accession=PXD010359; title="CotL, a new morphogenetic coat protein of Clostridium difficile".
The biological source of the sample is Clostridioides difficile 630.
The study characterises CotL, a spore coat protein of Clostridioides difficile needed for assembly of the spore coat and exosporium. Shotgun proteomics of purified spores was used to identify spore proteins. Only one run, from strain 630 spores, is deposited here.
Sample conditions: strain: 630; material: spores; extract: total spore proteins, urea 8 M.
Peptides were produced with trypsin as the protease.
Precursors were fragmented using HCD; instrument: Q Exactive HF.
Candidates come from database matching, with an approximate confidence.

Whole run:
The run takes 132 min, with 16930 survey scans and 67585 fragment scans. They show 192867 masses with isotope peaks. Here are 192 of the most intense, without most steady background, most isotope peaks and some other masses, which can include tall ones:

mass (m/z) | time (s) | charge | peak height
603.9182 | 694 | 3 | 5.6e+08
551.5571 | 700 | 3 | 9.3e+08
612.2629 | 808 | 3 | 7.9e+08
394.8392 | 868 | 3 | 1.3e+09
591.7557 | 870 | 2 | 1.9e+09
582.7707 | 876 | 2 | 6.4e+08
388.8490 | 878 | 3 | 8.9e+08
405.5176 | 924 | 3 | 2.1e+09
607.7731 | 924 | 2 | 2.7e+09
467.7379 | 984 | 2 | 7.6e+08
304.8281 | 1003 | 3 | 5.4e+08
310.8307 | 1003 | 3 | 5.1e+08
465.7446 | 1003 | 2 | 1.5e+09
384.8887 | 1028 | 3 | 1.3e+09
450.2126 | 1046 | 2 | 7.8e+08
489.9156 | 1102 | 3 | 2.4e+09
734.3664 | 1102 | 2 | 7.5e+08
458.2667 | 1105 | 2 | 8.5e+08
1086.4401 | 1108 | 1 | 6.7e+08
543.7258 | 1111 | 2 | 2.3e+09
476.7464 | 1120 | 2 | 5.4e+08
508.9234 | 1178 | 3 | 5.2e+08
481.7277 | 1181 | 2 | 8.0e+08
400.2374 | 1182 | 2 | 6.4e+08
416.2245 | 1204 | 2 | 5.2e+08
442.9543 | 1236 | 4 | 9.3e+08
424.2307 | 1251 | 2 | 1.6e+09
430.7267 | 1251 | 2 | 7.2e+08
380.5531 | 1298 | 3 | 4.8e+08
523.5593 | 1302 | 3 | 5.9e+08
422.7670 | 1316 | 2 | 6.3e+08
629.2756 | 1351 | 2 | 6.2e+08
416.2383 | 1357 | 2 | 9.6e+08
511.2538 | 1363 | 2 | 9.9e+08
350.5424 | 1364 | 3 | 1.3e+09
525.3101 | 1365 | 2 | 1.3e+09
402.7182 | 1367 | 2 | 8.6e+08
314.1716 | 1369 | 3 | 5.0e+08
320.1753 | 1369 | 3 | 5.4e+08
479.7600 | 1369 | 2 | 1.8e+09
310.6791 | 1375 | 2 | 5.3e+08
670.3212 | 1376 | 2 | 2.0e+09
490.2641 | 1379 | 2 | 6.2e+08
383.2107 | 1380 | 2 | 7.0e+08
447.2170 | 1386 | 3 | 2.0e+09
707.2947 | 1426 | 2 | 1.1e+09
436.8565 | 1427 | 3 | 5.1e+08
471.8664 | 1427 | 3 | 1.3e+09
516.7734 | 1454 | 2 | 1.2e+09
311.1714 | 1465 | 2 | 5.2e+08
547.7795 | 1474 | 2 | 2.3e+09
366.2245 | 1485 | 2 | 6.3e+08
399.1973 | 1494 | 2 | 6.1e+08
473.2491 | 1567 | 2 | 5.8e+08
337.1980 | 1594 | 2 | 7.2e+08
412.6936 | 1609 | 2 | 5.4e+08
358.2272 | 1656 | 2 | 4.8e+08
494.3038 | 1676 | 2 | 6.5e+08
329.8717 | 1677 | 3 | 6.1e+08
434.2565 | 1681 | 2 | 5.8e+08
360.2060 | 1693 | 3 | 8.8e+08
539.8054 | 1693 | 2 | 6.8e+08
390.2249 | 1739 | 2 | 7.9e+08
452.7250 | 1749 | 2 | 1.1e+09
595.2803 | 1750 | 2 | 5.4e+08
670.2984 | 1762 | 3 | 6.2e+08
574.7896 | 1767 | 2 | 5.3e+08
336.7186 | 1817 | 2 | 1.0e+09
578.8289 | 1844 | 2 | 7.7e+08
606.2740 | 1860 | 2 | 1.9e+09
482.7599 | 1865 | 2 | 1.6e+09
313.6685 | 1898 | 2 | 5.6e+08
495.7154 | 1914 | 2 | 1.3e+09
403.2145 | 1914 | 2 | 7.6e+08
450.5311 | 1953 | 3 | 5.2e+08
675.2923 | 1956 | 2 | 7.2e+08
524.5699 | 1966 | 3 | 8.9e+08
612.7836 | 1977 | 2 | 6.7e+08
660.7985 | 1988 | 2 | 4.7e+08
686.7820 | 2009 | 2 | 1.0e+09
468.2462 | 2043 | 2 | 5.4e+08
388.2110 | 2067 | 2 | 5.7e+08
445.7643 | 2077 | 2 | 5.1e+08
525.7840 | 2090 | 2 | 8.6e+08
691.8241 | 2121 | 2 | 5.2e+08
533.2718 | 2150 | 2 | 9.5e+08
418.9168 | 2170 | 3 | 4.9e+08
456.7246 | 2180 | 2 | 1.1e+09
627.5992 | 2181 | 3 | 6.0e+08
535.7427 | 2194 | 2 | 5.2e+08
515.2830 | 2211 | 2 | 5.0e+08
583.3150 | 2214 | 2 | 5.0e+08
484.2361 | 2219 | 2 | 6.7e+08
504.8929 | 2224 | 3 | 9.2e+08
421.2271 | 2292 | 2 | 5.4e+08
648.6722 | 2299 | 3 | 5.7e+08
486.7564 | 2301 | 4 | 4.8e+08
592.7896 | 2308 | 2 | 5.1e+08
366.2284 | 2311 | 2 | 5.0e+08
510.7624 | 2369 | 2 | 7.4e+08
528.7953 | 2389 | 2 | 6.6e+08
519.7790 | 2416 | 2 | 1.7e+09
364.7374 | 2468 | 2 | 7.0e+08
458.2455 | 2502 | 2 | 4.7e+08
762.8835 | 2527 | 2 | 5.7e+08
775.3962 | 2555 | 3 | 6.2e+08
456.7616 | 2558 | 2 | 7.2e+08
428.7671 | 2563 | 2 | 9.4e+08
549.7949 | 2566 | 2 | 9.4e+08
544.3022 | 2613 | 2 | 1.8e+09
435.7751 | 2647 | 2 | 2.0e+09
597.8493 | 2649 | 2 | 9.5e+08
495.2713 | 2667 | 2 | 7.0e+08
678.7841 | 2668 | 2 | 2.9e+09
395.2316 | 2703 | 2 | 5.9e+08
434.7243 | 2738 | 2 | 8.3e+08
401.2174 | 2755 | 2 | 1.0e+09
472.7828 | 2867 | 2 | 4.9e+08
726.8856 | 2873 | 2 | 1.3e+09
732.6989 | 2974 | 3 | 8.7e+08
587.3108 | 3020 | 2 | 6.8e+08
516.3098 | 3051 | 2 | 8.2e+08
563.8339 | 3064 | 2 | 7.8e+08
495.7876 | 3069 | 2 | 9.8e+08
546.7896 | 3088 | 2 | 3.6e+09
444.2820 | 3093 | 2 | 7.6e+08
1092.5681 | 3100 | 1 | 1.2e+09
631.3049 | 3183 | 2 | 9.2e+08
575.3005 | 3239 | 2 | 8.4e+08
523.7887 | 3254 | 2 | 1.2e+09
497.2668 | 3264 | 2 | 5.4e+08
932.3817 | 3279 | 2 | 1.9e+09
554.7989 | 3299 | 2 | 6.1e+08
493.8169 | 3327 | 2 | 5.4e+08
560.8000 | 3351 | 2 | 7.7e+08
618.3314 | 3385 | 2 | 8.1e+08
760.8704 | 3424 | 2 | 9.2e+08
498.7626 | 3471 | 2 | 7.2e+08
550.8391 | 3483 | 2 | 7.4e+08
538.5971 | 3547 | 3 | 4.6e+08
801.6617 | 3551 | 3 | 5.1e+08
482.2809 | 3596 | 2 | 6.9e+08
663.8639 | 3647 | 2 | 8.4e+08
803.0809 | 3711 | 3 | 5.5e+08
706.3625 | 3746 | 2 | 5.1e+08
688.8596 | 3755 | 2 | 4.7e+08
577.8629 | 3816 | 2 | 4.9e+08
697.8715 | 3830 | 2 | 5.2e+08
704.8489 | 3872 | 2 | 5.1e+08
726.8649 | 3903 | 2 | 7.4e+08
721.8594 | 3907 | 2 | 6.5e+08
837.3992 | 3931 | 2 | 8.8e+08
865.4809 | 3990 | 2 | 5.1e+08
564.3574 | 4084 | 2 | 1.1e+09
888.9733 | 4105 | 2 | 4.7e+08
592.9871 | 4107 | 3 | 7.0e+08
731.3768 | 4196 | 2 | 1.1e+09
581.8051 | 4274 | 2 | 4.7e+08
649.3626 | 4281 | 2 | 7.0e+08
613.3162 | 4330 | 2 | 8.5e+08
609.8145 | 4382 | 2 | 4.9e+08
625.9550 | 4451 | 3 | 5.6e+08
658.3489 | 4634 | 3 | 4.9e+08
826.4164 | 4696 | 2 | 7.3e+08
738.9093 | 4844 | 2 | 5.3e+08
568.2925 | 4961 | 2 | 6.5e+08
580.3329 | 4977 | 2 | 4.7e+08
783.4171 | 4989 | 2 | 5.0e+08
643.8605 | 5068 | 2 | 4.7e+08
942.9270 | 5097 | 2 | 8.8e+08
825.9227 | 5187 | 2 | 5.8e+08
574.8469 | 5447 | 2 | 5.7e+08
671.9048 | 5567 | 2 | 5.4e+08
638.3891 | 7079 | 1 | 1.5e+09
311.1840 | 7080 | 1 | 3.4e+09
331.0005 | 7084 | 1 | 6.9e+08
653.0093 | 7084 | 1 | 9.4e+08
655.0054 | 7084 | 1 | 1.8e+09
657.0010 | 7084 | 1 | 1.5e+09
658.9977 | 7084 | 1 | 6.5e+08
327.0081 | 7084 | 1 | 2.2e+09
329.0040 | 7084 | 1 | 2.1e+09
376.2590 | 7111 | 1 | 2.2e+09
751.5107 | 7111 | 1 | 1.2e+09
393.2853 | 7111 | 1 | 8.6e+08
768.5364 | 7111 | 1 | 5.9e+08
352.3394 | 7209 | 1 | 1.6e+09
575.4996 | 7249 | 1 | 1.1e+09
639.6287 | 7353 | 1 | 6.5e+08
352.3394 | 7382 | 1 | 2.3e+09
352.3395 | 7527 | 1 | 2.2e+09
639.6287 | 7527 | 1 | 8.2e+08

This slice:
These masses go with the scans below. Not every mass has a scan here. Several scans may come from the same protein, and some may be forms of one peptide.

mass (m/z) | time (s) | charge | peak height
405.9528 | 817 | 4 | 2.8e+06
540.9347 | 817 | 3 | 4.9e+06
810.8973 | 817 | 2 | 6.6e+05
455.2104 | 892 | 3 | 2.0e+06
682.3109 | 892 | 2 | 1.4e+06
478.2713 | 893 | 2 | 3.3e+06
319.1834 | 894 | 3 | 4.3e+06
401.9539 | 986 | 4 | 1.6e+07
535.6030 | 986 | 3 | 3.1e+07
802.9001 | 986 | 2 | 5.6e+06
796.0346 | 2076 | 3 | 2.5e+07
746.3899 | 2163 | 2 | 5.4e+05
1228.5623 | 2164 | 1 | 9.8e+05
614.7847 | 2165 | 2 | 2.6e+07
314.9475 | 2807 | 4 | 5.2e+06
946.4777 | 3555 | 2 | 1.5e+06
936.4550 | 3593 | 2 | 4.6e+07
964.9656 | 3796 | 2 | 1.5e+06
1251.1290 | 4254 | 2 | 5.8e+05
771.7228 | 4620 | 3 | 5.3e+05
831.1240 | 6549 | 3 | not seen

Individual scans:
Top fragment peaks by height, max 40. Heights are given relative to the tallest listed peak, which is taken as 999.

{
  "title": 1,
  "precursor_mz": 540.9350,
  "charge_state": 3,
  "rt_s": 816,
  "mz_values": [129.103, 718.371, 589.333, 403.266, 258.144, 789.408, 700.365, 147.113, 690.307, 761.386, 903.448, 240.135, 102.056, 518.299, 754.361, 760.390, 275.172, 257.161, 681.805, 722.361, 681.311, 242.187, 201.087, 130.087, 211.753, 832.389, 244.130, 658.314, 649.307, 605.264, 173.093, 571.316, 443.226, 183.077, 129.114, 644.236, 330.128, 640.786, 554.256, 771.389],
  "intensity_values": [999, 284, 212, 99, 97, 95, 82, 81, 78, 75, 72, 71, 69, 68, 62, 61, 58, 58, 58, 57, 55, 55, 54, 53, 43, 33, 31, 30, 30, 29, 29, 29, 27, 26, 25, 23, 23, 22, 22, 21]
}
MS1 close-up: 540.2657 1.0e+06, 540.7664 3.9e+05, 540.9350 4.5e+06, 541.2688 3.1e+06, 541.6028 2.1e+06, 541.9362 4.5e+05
Peaks accounted for:
m/z 129.103: y1-H2O
m/z 718.371: y6
m/z 589.333: y5
m/z 403.266: y3
m/z 258.144: y2-NH3
m/z 789.408: y7
m/z 700.365: y6-H2O
m/z 147.113: y1
m/z 690.307: y12²⁺
m/z 903.448: y8
m/z 102.056: immonium E
m/z 518.299: y4
m/z 754.361: y13²⁺
m/z 275.172: y2
m/z 257.161: y2-H2O
m/z 681.805: y12-NH3²⁺
m/z 722.361: y13-CH4SO²⁺
m/z 681.311: y12-H2O²⁺
m/z 242.187: b2
m/z 201.087: int(EA)
m/z 130.087: y1-NH3
m/z 832.389: b7
m/z 244.130: int(DK)
m/z 658.314: y12-CH4SO²⁺
m/z 173.093: int(EA-CO)
m/z 571.316: b5
m/z 443.226: y8-H2O²⁺
m/z 183.077: int(EA-H2O)
m/z 330.128: int(EAE)
m/z 771.389: y7-H2O
Peptide matches:
* IKEAEM(ox)NAEADKQK (secure)
From: Chaperone protein DnaK (dnaK, Q182E8)

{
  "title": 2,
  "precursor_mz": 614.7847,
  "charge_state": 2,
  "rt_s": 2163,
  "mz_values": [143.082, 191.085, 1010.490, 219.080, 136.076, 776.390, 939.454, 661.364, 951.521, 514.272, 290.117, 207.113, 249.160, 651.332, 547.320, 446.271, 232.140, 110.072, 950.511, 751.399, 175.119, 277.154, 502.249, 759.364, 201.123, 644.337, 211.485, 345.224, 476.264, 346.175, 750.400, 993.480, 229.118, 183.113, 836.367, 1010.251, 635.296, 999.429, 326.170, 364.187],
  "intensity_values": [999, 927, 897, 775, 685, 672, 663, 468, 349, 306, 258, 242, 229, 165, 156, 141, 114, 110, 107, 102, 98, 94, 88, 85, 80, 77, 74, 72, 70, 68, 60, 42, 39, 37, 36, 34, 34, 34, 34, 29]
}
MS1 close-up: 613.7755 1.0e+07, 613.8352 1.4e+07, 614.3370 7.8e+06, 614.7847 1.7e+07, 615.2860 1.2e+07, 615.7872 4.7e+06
Peaks accounted for:
m/z 191.085: a2
m/z 1010.490: y9
m/z 219.080: b2
m/z 136.076: immonium Y
m/z 776.390: y7
m/z 939.454: y8
m/z 661.364: y6
m/z 290.117: b3
m/z 547.320: y5
m/z 446.271: y4
m/z 232.140: y2
m/z 175.119: y1
m/z 759.364: y7-NH3
m/z 644.337: y6-NH3
m/z 345.224: y3
Peptide matches:
* SMAYDNTTLGR (secure)
From: Chaperone protein DnaK (dnaK, Q182E8)
Probably mixed in: YISLVHPQNR, charge 2, m/z 613.84; its peaks: b2 277.154, b3 364.187, y4 514.272, y5 651.332, y6 750.400

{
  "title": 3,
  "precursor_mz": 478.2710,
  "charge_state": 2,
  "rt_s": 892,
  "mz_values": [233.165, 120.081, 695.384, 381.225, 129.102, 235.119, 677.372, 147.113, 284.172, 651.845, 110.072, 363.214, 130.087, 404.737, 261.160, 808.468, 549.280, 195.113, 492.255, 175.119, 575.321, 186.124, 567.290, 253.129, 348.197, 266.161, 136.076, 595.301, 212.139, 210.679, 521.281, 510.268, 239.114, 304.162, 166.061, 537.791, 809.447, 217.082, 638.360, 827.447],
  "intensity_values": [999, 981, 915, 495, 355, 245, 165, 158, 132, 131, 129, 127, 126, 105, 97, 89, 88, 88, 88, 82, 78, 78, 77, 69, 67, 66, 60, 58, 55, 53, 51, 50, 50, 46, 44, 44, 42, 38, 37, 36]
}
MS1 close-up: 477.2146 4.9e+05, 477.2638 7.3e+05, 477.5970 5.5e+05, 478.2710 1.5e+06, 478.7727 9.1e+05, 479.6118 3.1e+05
Peaks accounted for:
m/z 233.165: a2
m/z 120.081: immonium F
m/z 695.384: y6
m/z 381.225: y3
m/z 129.102: y1-H2O
m/z 235.119: int(PH)
m/z 677.372: y6-H2O
m/z 147.113: y1
m/z 284.172: y2
m/z 110.072: immonium H
m/z 363.214: y3-H2O
m/z 130.087: y1-NH3
m/z 404.737: y7²⁺
m/z 261.160: b2
m/z 808.468: y7
m/z 492.255: y4-H2O
m/z 575.321: b5
m/z 186.124: int(GK)
m/z 348.197: y6²⁺
m/z 266.161: y2-H2O
m/z 510.268: y4
m/z 638.360: y5
Peptide matches:
* FIGKEPHK (secure)
From: Chaperone protein DnaK (dnaK, Q182E8)

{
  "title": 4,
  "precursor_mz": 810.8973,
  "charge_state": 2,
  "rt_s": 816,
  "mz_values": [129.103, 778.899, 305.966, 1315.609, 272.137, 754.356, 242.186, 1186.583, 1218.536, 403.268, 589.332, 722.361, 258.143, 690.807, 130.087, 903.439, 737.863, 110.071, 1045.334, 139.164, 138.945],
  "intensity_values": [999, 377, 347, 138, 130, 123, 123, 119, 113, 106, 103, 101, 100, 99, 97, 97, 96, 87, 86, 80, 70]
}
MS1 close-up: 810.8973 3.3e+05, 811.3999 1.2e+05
The same neutral mass as scan 1, at another charge and at about the same time. The peaks in common include that scan's b2, y3, y5 and y13²⁺.
Peaks accounted for:
m/z 129.103: y1-H2O
m/z 778.899: precursor-CH4SO²⁺
m/z 1315.609: y12-CH4SO
m/z 754.356: y13²⁺
m/z 242.186: b2
m/z 1218.536: b11
m/z 403.268: y3
m/z 589.332: y5
m/z 722.361: y13-CH4SO²⁺
m/z 258.143: y2-NH3
m/z 130.087: y1-NH3
Peptide matches:
* IKEAEM(ox)NAEADKQK (probable)
From: Chaperone protein DnaK (dnaK, Q182E8)

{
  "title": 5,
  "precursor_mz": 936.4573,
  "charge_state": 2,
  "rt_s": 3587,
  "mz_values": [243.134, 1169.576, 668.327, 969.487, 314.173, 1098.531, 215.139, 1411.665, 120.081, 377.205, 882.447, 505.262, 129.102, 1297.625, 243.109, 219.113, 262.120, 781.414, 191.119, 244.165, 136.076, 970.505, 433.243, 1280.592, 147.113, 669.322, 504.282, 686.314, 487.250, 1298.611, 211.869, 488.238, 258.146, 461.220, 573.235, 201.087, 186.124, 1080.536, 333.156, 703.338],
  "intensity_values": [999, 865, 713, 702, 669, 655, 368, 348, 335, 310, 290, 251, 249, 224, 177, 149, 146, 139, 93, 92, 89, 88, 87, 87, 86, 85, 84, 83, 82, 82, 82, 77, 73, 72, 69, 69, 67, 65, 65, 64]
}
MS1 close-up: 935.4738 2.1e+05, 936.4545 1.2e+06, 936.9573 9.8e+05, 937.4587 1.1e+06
Peaks accounted for:
m/z 243.134: b2
m/z 1169.576: y10
m/z 668.327: y5
m/z 969.487: y8
m/z 314.173: b3
m/z 1098.531: y9
m/z 215.139: a2
m/z 1411.665: y12
m/z 120.081: immonium F
m/z 377.205: y3
m/z 882.447: y7
m/z 505.262: y4
m/z 129.102: y1-H2O
m/z 1297.625: y11
m/z 243.109: int(NQ)
m/z 219.113: int(AF)
m/z 262.120: int(FN)
m/z 781.414: y6
m/z 191.119: int(AF-CO)
m/z 136.076: immonium Y
m/z 1280.592: y11-NH3
m/z 147.113: y1
m/z 686.314: b6-NH3
m/z 487.250: y4-H2O
m/z 488.238: y4-NH3
m/z 258.146: y2-H2O
m/z 201.087: int(EA)
m/z 1080.536: y9-H2O
m/z 333.156: int(AFN)
m/z 703.338: b6
Peptide matches:
* IEAFNQAESTIYQTEK (secure)
From: Chaperone protein DnaK (dnaK, Q182E8)

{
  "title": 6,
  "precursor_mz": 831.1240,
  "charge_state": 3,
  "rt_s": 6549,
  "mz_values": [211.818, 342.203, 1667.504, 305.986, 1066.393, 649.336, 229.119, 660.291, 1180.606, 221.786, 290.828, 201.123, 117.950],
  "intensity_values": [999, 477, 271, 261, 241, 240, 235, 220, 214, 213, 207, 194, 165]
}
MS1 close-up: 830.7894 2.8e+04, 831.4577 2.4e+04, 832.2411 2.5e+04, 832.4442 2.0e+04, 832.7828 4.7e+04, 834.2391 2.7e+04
Peaks accounted for:
m/z 342.203: b3
m/z 649.336: y6
m/z 229.119: b2
m/z 201.123: a2
Peptide matches:
* DLLLLDVTPLSLGIETM(ox)GNVMTK via the M+2 peak (uncertain)
From: Chaperone protein DnaK (dnaK, Q182E8), if the peptide is right

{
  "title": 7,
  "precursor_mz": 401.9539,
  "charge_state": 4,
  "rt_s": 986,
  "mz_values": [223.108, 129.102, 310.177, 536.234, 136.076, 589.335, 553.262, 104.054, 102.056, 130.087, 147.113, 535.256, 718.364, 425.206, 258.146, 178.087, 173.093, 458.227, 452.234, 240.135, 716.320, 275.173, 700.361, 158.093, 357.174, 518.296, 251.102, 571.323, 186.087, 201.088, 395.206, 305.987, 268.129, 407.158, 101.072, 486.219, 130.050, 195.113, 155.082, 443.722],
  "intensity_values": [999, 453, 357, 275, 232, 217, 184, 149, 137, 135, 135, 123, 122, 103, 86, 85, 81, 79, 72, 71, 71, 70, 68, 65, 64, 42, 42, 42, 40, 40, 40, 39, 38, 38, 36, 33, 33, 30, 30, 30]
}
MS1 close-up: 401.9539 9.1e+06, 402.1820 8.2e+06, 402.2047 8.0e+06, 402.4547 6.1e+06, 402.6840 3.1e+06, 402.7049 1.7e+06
Relative to scan 1, the neutral mass is about 16.00 Da lighter. Recurring here: that scan's y1, y2, y4, y5 and y6.
Peaks accounted for:
m/z 129.102: y1-H2O
m/z 589.335: y5
m/z 104.054: immonium M
m/z 102.056: immonium E
m/z 130.087: y1-NH3
m/z 147.113: y1
m/z 535.256: b10-H2O²⁺
m/z 718.364: y6
m/z 258.146: y2-NH3
m/z 458.227: int(KEAE)
m/z 452.234: y8²⁺
m/z 275.173: y2
m/z 700.361: y6-H2O
m/z 518.296: y4
m/z 571.323: y5-H2O
m/z 395.206: y7²⁺
m/z 101.072: immonium Q
m/z 443.722: y8-NH3²⁺
Peptide matches:
* IKEAEMNAEADKQK (secure)
From: Chaperone protein DnaK (dnaK, Q182E8)

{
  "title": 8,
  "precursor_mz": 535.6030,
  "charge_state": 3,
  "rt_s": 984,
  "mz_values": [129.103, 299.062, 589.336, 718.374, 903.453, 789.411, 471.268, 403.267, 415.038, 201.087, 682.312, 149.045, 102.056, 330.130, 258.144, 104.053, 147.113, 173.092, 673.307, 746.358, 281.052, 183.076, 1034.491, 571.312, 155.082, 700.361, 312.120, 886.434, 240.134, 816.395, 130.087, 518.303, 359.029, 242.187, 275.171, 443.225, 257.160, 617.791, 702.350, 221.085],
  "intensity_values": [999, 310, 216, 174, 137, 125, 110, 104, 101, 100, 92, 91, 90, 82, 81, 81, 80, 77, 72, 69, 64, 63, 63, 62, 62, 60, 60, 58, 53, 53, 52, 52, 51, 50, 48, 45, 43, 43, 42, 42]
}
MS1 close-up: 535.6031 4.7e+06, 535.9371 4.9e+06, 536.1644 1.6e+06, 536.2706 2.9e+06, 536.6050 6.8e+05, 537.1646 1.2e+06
The same neutral mass as scan 7, in a different charge state and at about the same time. The peaks in common include that scan's y1, y2, y5 and y6.
Peaks accounted for:
m/z 129.103: y1-H2O
m/z 589.336: y5
m/z 718.374: y6
m/z 903.453: y8
m/z 789.411: y7
m/z 403.267: y3
m/z 201.087: int(EA)
m/z 682.312: y12²⁺
m/z 102.056: immonium E
m/z 330.130: int(EAE)
m/z 258.144: y2-NH3
m/z 104.053: immonium M
m/z 147.113: y1
m/z 173.092: int(EA-CO)
m/z 673.307: y12-H2O²⁺
m/z 746.358: y13²⁺
m/z 183.076: int(EA-H2O)
m/z 1034.491: y9
m/z 571.312: b5
m/z 700.361: y6-H2O
m/z 312.120: int(EAE-H2O)
m/z 886.434: y8-NH3
m/z 816.395: b7
m/z 130.087: y1-NH3
m/z 242.187: b2
m/z 275.171: y2
m/z 443.225: y8-H2O²⁺
m/z 257.160: y2-H2O
m/z 617.791: y11²⁺
m/z 702.350: b6
Peptide matches:
* IKEAEMNAEADKQK (secure)
From: Chaperone protein DnaK (dnaK, Q182E8)

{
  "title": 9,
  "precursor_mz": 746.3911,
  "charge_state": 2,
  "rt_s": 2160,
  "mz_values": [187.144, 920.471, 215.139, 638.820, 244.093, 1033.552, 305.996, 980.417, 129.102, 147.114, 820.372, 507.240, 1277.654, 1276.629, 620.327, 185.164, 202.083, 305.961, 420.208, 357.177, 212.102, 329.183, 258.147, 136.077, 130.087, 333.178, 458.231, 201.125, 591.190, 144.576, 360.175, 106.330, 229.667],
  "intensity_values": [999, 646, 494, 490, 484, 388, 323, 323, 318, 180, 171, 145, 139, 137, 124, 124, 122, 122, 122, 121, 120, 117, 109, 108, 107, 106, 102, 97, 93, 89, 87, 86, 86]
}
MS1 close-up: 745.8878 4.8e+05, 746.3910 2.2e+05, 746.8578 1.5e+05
Peaks accounted for:
m/z 187.144: a2
m/z 920.471: y9
m/z 215.139: b2
m/z 638.820: y12²⁺
m/z 244.093: int(NE)
m/z 1033.552: y10
m/z 129.102: y1-H2O
m/z 147.114: y1
m/z 507.240: y5
m/z 1276.629: y12
m/z 620.327: y6
m/z 420.208: y4
m/z 357.177: int(LNE)
m/z 329.183: b3
m/z 258.147: y2-H2O
m/z 130.087: y1-NH3
m/z 333.178: y3
m/z 458.231: b4
m/z 201.125: int(IS)
Peptide matches:
* TLNELGDKISSGEK via the M+1 peak (secure)
From: Chaperone protein DnaK (dnaK, Q182E8)

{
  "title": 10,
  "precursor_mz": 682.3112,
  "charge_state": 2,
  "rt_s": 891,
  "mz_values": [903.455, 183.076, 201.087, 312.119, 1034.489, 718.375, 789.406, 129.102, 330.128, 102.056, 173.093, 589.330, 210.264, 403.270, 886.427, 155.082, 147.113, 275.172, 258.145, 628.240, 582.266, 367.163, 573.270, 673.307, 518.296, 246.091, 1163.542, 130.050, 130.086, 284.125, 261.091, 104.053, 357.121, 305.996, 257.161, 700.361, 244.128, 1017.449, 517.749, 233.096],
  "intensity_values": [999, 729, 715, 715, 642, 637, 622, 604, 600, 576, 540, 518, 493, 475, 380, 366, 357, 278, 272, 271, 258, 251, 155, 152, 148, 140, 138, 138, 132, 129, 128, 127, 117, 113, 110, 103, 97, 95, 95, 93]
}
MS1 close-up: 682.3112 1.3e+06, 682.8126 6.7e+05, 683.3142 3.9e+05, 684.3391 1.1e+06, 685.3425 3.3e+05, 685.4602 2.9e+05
Relative to scan 7, this peptide measures about 241.18 Da lighter. Recurring here: that scan's y1, y2, y4, y5 and y6.
Peaks accounted for:
m/z 903.455: y8
m/z 183.076: b2-H2O
m/z 201.087: b2
m/z 312.119: b3-H2O
m/z 1034.489: y9
m/z 718.375: y6
m/z 789.406: y7
m/z 129.102: y1-H2O
m/z 330.128: b3
m/z 102.056: a1
m/z 173.093: a2
m/z 589.330: y5
m/z 403.270: y3
m/z 886.427: y8-NH3
m/z 147.113: y1
m/z 275.172: y2
m/z 258.145: y2-NH3
m/z 628.240: b6-H2O
m/z 582.266: y10²⁺
m/z 573.270: y10-H2O²⁺
m/z 673.307: precursor-H2O²⁺
m/z 518.296: y4
m/z 246.091: int(MN)
m/z 1163.542: y10
m/z 130.086: y1-NH3
m/z 261.091: int(EM)
m/z 104.053: immonium M
m/z 257.161: y2-H2O
m/z 700.361: y6-H2O
m/z 244.128: int(DK)
m/z 1017.449: y9-NH3
m/z 517.749: y9²⁺
m/z 233.096: int(EM-CO)
Peptide matches:
* EAEMNAEADKQK (secure)
From: Chaperone protein DnaK (dnaK, Q182E8)

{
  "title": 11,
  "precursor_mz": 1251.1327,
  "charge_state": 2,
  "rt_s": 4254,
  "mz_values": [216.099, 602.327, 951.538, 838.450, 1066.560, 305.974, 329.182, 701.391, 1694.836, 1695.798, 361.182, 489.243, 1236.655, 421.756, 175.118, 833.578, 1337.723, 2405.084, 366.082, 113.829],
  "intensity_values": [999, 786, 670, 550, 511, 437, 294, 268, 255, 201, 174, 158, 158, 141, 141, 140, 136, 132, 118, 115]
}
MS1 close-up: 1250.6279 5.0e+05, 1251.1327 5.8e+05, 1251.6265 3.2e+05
Peaks accounted for:
m/z 216.099: b2
m/z 602.327: y5
m/z 951.538: y8
m/z 838.450: y7
m/z 1066.560: y9
m/z 329.182: b3
m/z 701.391: y6
m/z 1694.836: y15
m/z 361.182: y3
m/z 489.243: y4
m/z 1236.655: y11
m/z 175.118: y1
m/z 1337.723: y12
Peptide matches:
* SQIFSTAADNQTAVDIHVLQGER via the M+1 peak (secure)
From: Chaperone protein DnaK (dnaK, Q182E8)

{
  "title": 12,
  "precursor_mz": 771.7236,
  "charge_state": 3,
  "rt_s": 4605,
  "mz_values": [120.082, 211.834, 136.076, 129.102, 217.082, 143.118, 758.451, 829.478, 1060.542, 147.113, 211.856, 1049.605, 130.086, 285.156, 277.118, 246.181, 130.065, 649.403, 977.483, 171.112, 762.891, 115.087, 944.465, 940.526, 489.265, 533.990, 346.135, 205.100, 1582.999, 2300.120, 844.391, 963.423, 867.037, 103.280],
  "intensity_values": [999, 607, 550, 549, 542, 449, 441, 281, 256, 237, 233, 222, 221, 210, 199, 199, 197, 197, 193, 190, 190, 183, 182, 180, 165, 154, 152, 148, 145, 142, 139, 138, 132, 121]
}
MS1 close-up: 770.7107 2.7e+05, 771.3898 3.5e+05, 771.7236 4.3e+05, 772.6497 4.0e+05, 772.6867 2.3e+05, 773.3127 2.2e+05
Peaks accounted for:
m/z 129.102: y1-H2O
m/z 143.118: a2
m/z 758.451: y8
m/z 829.478: y9
m/z 147.113: y1
m/z 130.086: y1-NH3
m/z 285.156: b3
m/z 246.181: y2
m/z 171.112: b2
m/z 489.265: y5
Peptide matches:
* GINPDEC(cam)VAAGASIQAGVLAGDVK via the M+1 peak (probable)
From: Chaperone protein DnaK (dnaK, Q182E8)

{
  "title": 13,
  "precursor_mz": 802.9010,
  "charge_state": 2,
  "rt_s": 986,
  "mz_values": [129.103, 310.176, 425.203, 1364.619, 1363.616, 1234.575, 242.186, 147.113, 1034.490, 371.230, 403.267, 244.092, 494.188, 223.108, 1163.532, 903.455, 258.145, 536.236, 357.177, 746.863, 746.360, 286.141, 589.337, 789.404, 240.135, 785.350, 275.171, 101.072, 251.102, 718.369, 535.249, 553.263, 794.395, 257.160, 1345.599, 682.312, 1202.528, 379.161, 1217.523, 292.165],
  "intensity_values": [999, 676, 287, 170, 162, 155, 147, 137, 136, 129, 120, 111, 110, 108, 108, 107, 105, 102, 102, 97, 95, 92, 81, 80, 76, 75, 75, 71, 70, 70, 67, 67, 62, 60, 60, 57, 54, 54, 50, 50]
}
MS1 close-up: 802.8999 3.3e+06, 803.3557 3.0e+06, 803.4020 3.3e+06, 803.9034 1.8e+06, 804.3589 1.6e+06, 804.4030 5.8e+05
The same neutral mass as scan 8, at another charge and at about the same time. The peaks in common include scan 8's y3, y5, y6, y7, y8, y9, y12²⁺ and y13²⁺.
Peaks accounted for:
m/z 129.103: y1-H2O
m/z 1364.619: y12 isotope
m/z 1363.616: y12
m/z 1234.575: y11
m/z 242.186: b2
m/z 147.113: y1
m/z 1034.490: y9
m/z 371.230: b3
m/z 403.267: y3
m/z 1163.532: y10
m/z 903.455: y8
m/z 258.145: y2-NH3
m/z 746.863: y13²⁺ isotope
m/z 746.360: y13²⁺
m/z 589.337: y5
m/z 789.404: y7
m/z 275.171: y2
m/z 101.072: immonium Q
m/z 718.369: y6
m/z 535.249: b10-H2O²⁺
m/z 794.395: precursor-NH3²⁺
m/z 257.160: y2-H2O
m/z 1345.599: y12-H2O
m/z 682.312: y12²⁺
m/z 1202.528: b11
Peptide matches:
* IKEAEMNAEADKQK (secure)
From: Chaperone protein DnaK (dnaK, Q182E8)

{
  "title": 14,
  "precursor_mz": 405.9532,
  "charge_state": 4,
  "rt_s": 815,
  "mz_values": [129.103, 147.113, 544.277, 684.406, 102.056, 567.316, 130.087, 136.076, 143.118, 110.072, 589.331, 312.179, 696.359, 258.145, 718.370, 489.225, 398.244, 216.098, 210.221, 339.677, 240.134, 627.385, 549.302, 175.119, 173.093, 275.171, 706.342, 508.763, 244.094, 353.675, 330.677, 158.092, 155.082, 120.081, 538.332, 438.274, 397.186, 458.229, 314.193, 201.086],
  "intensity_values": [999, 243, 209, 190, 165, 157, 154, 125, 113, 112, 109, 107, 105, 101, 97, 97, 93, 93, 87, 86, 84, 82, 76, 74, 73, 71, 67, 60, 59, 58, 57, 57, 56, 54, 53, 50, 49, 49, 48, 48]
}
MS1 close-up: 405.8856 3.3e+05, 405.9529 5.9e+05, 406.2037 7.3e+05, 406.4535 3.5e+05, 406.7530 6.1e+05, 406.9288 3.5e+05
Same neutral mass as scan 1, at another charge and at about the same time. Recurring here: that scan's y1, y2, y5 and y6.
Peaks accounted for:
m/z 129.103: y1-H2O
m/z 147.113: y1
m/z 102.056: immonium E
m/z 130.087: y1-NH3
m/z 589.331: y5
m/z 258.145: y2-NH3
m/z 718.370: y6
m/z 275.171: y2
Peptide matches:
* IKEAEM(ox)NAEADKQK (probable)
From: Chaperone protein DnaK (dnaK, Q182E8)

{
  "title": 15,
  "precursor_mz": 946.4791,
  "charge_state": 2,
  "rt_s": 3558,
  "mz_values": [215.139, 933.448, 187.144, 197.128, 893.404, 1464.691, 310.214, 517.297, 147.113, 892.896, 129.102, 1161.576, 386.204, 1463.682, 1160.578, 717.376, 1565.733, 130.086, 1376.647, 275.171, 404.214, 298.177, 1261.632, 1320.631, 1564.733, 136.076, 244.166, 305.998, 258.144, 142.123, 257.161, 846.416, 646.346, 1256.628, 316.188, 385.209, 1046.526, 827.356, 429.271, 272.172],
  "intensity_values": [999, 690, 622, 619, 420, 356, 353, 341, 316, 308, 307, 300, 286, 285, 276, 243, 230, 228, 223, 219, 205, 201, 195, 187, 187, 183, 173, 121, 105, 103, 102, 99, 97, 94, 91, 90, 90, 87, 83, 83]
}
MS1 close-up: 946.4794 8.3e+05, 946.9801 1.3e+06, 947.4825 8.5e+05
Peaks accounted for:
m/z 215.139: b2
m/z 933.448: y8
m/z 187.144: a2
m/z 197.128: b2-H2O
m/z 1464.691: y13 isotope
m/z 310.214: b3-H2O
m/z 517.297: y4
m/z 147.113: y1
m/z 129.102: y1-H2O
m/z 1161.576: y10 isotope
m/z 386.204: y3-H2O
m/z 1463.682: y13
m/z 1160.578: y10
m/z 717.376: y6
m/z 1565.733: y14 isotope
m/z 130.086: y1-NH3
m/z 1376.647: y12
m/z 275.171: y2
m/z 404.214: y3
m/z 298.177: int(TIT-H2O)
m/z 1261.632: y11
m/z 1564.733: y14
m/z 258.144: y2-NH3
m/z 257.161: y2-H2O
m/z 846.416: b8
m/z 646.346: y5
m/z 316.188: int(TIT)
m/z 1046.526: b10
m/z 429.271: b4
Peptide matches:
* ITITSN(deam)TNLSEAEIEQK (secure)
From: Chaperone protein DnaK (dnaK, Q182E8)

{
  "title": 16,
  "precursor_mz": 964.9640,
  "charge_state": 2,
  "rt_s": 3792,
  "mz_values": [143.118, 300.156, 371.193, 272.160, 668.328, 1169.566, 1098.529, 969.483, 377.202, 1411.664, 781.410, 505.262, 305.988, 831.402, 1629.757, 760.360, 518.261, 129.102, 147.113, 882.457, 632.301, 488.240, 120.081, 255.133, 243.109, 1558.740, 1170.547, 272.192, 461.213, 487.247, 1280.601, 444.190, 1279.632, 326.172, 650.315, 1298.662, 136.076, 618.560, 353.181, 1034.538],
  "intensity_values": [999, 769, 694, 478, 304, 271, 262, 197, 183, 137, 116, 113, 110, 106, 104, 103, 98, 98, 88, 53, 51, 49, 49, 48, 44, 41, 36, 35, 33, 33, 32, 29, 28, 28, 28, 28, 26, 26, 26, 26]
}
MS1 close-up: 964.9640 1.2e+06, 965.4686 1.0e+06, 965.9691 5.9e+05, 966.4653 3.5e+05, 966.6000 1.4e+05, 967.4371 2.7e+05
Against scan 5, this peptide measures about 57.01 Da heavier. Recurring here: scan 5's y4, y5, y6, y7, y8, y9, y10 and y12. Shifted by that mass: that scan's b2 to 300.156, b3 to 371.193, b6 to 760.360.
Peaks accounted for:
m/z 143.118: a1
m/z 300.156: b2
m/z 371.193: b3
m/z 272.160: a2
m/z 668.328: y5
m/z 1169.566: y10
m/z 1098.529: y9
m/z 969.483: y8
m/z 377.202: y3
m/z 1411.664: y12
m/z 781.410: y6
m/z 505.262: y4
m/z 831.402: b7
m/z 1629.757: y14
m/z 760.360: b6
m/z 518.261: b4
m/z 129.102: y1-H2O
m/z 147.113: y1
m/z 882.457: y7
m/z 632.301: b5
m/z 488.240: y4-NH3
m/z 120.081: immonium F
m/z 243.109: int(NQ)
m/z 1558.740: y13
m/z 461.213: int(AFNQ)
m/z 487.247: y4-H2O
m/z 1280.601: y11-NH3
m/z 1279.632: y11-H2O
m/z 650.315: y5-H2O
m/z 136.076: immonium Y
m/z 353.181: b3-H2O
Peptide matches:
* (cam)-IEAFNQAESTIYQTEK (favoured)
* IE(cam)AFNQAESTIYQTEK (outside chance)
Localization is not certain.
From: Chaperone protein DnaK (dnaK, Q182E8), if the peptide is right

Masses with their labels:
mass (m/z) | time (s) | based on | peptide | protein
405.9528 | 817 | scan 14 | IKEAEM(ox)NAEADKQK | dnaK
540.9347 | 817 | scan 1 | IKEAEM(ox)NAEADKQK | dnaK
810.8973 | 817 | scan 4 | IKEAEM(ox)NAEADKQK | dnaK
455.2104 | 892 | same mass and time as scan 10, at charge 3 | EAEMNAEADKQK | dnaK
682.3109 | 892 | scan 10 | EAEMNAEADKQK | dnaK
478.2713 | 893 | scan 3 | FIGKEPHK | dnaK
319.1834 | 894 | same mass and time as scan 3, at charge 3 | FIGKEPHK | dnaK
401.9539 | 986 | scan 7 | IKEAEMNAEADKQK | dnaK
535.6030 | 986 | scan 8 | IKEAEMNAEADKQK | dnaK
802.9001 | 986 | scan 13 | IKEAEMNAEADKQK | dnaK
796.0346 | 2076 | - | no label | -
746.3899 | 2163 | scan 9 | TLNELGDKISSGEK via the M+1 peak | dnaK
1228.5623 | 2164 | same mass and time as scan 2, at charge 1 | SMAYDNTTLGR | dnaK
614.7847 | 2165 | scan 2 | SMAYDNTTLGR | dnaK
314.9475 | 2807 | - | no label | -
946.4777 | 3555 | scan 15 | ITITSN(deam)TNLSEAEIEQK | dnaK
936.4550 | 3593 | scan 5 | IEAFNQAESTIYQTEK | dnaK
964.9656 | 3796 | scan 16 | (cam)-IEAFNQAESTIYQTEK (uncertain) | dnaK, if the peptide is right
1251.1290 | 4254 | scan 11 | SQIFSTAADNQTAVDIHVLQGER via the M+1 peak | dnaK
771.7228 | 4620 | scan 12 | GINPDEC(cam)VAAGASIQAGVLAGDVK via the M+1 peak | dnaK
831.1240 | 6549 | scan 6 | DLLLLDVTPLSLGIETM(ox)GNVMTK via the M+2 peak (uncertain) | dnaK, if the peptide is right

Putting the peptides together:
- Scans 1, 2, 3, 4, 5, 7, 8, 9, 10, 11, 12, 13, 14 and 15: 9 peptides of Chaperone protein DnaK (dnaK, Q182E8). These scans cover residues 328-359, 395-428, 471-501 and 505-534 of its 615 residues. Scans 6 and 16 may belong here too.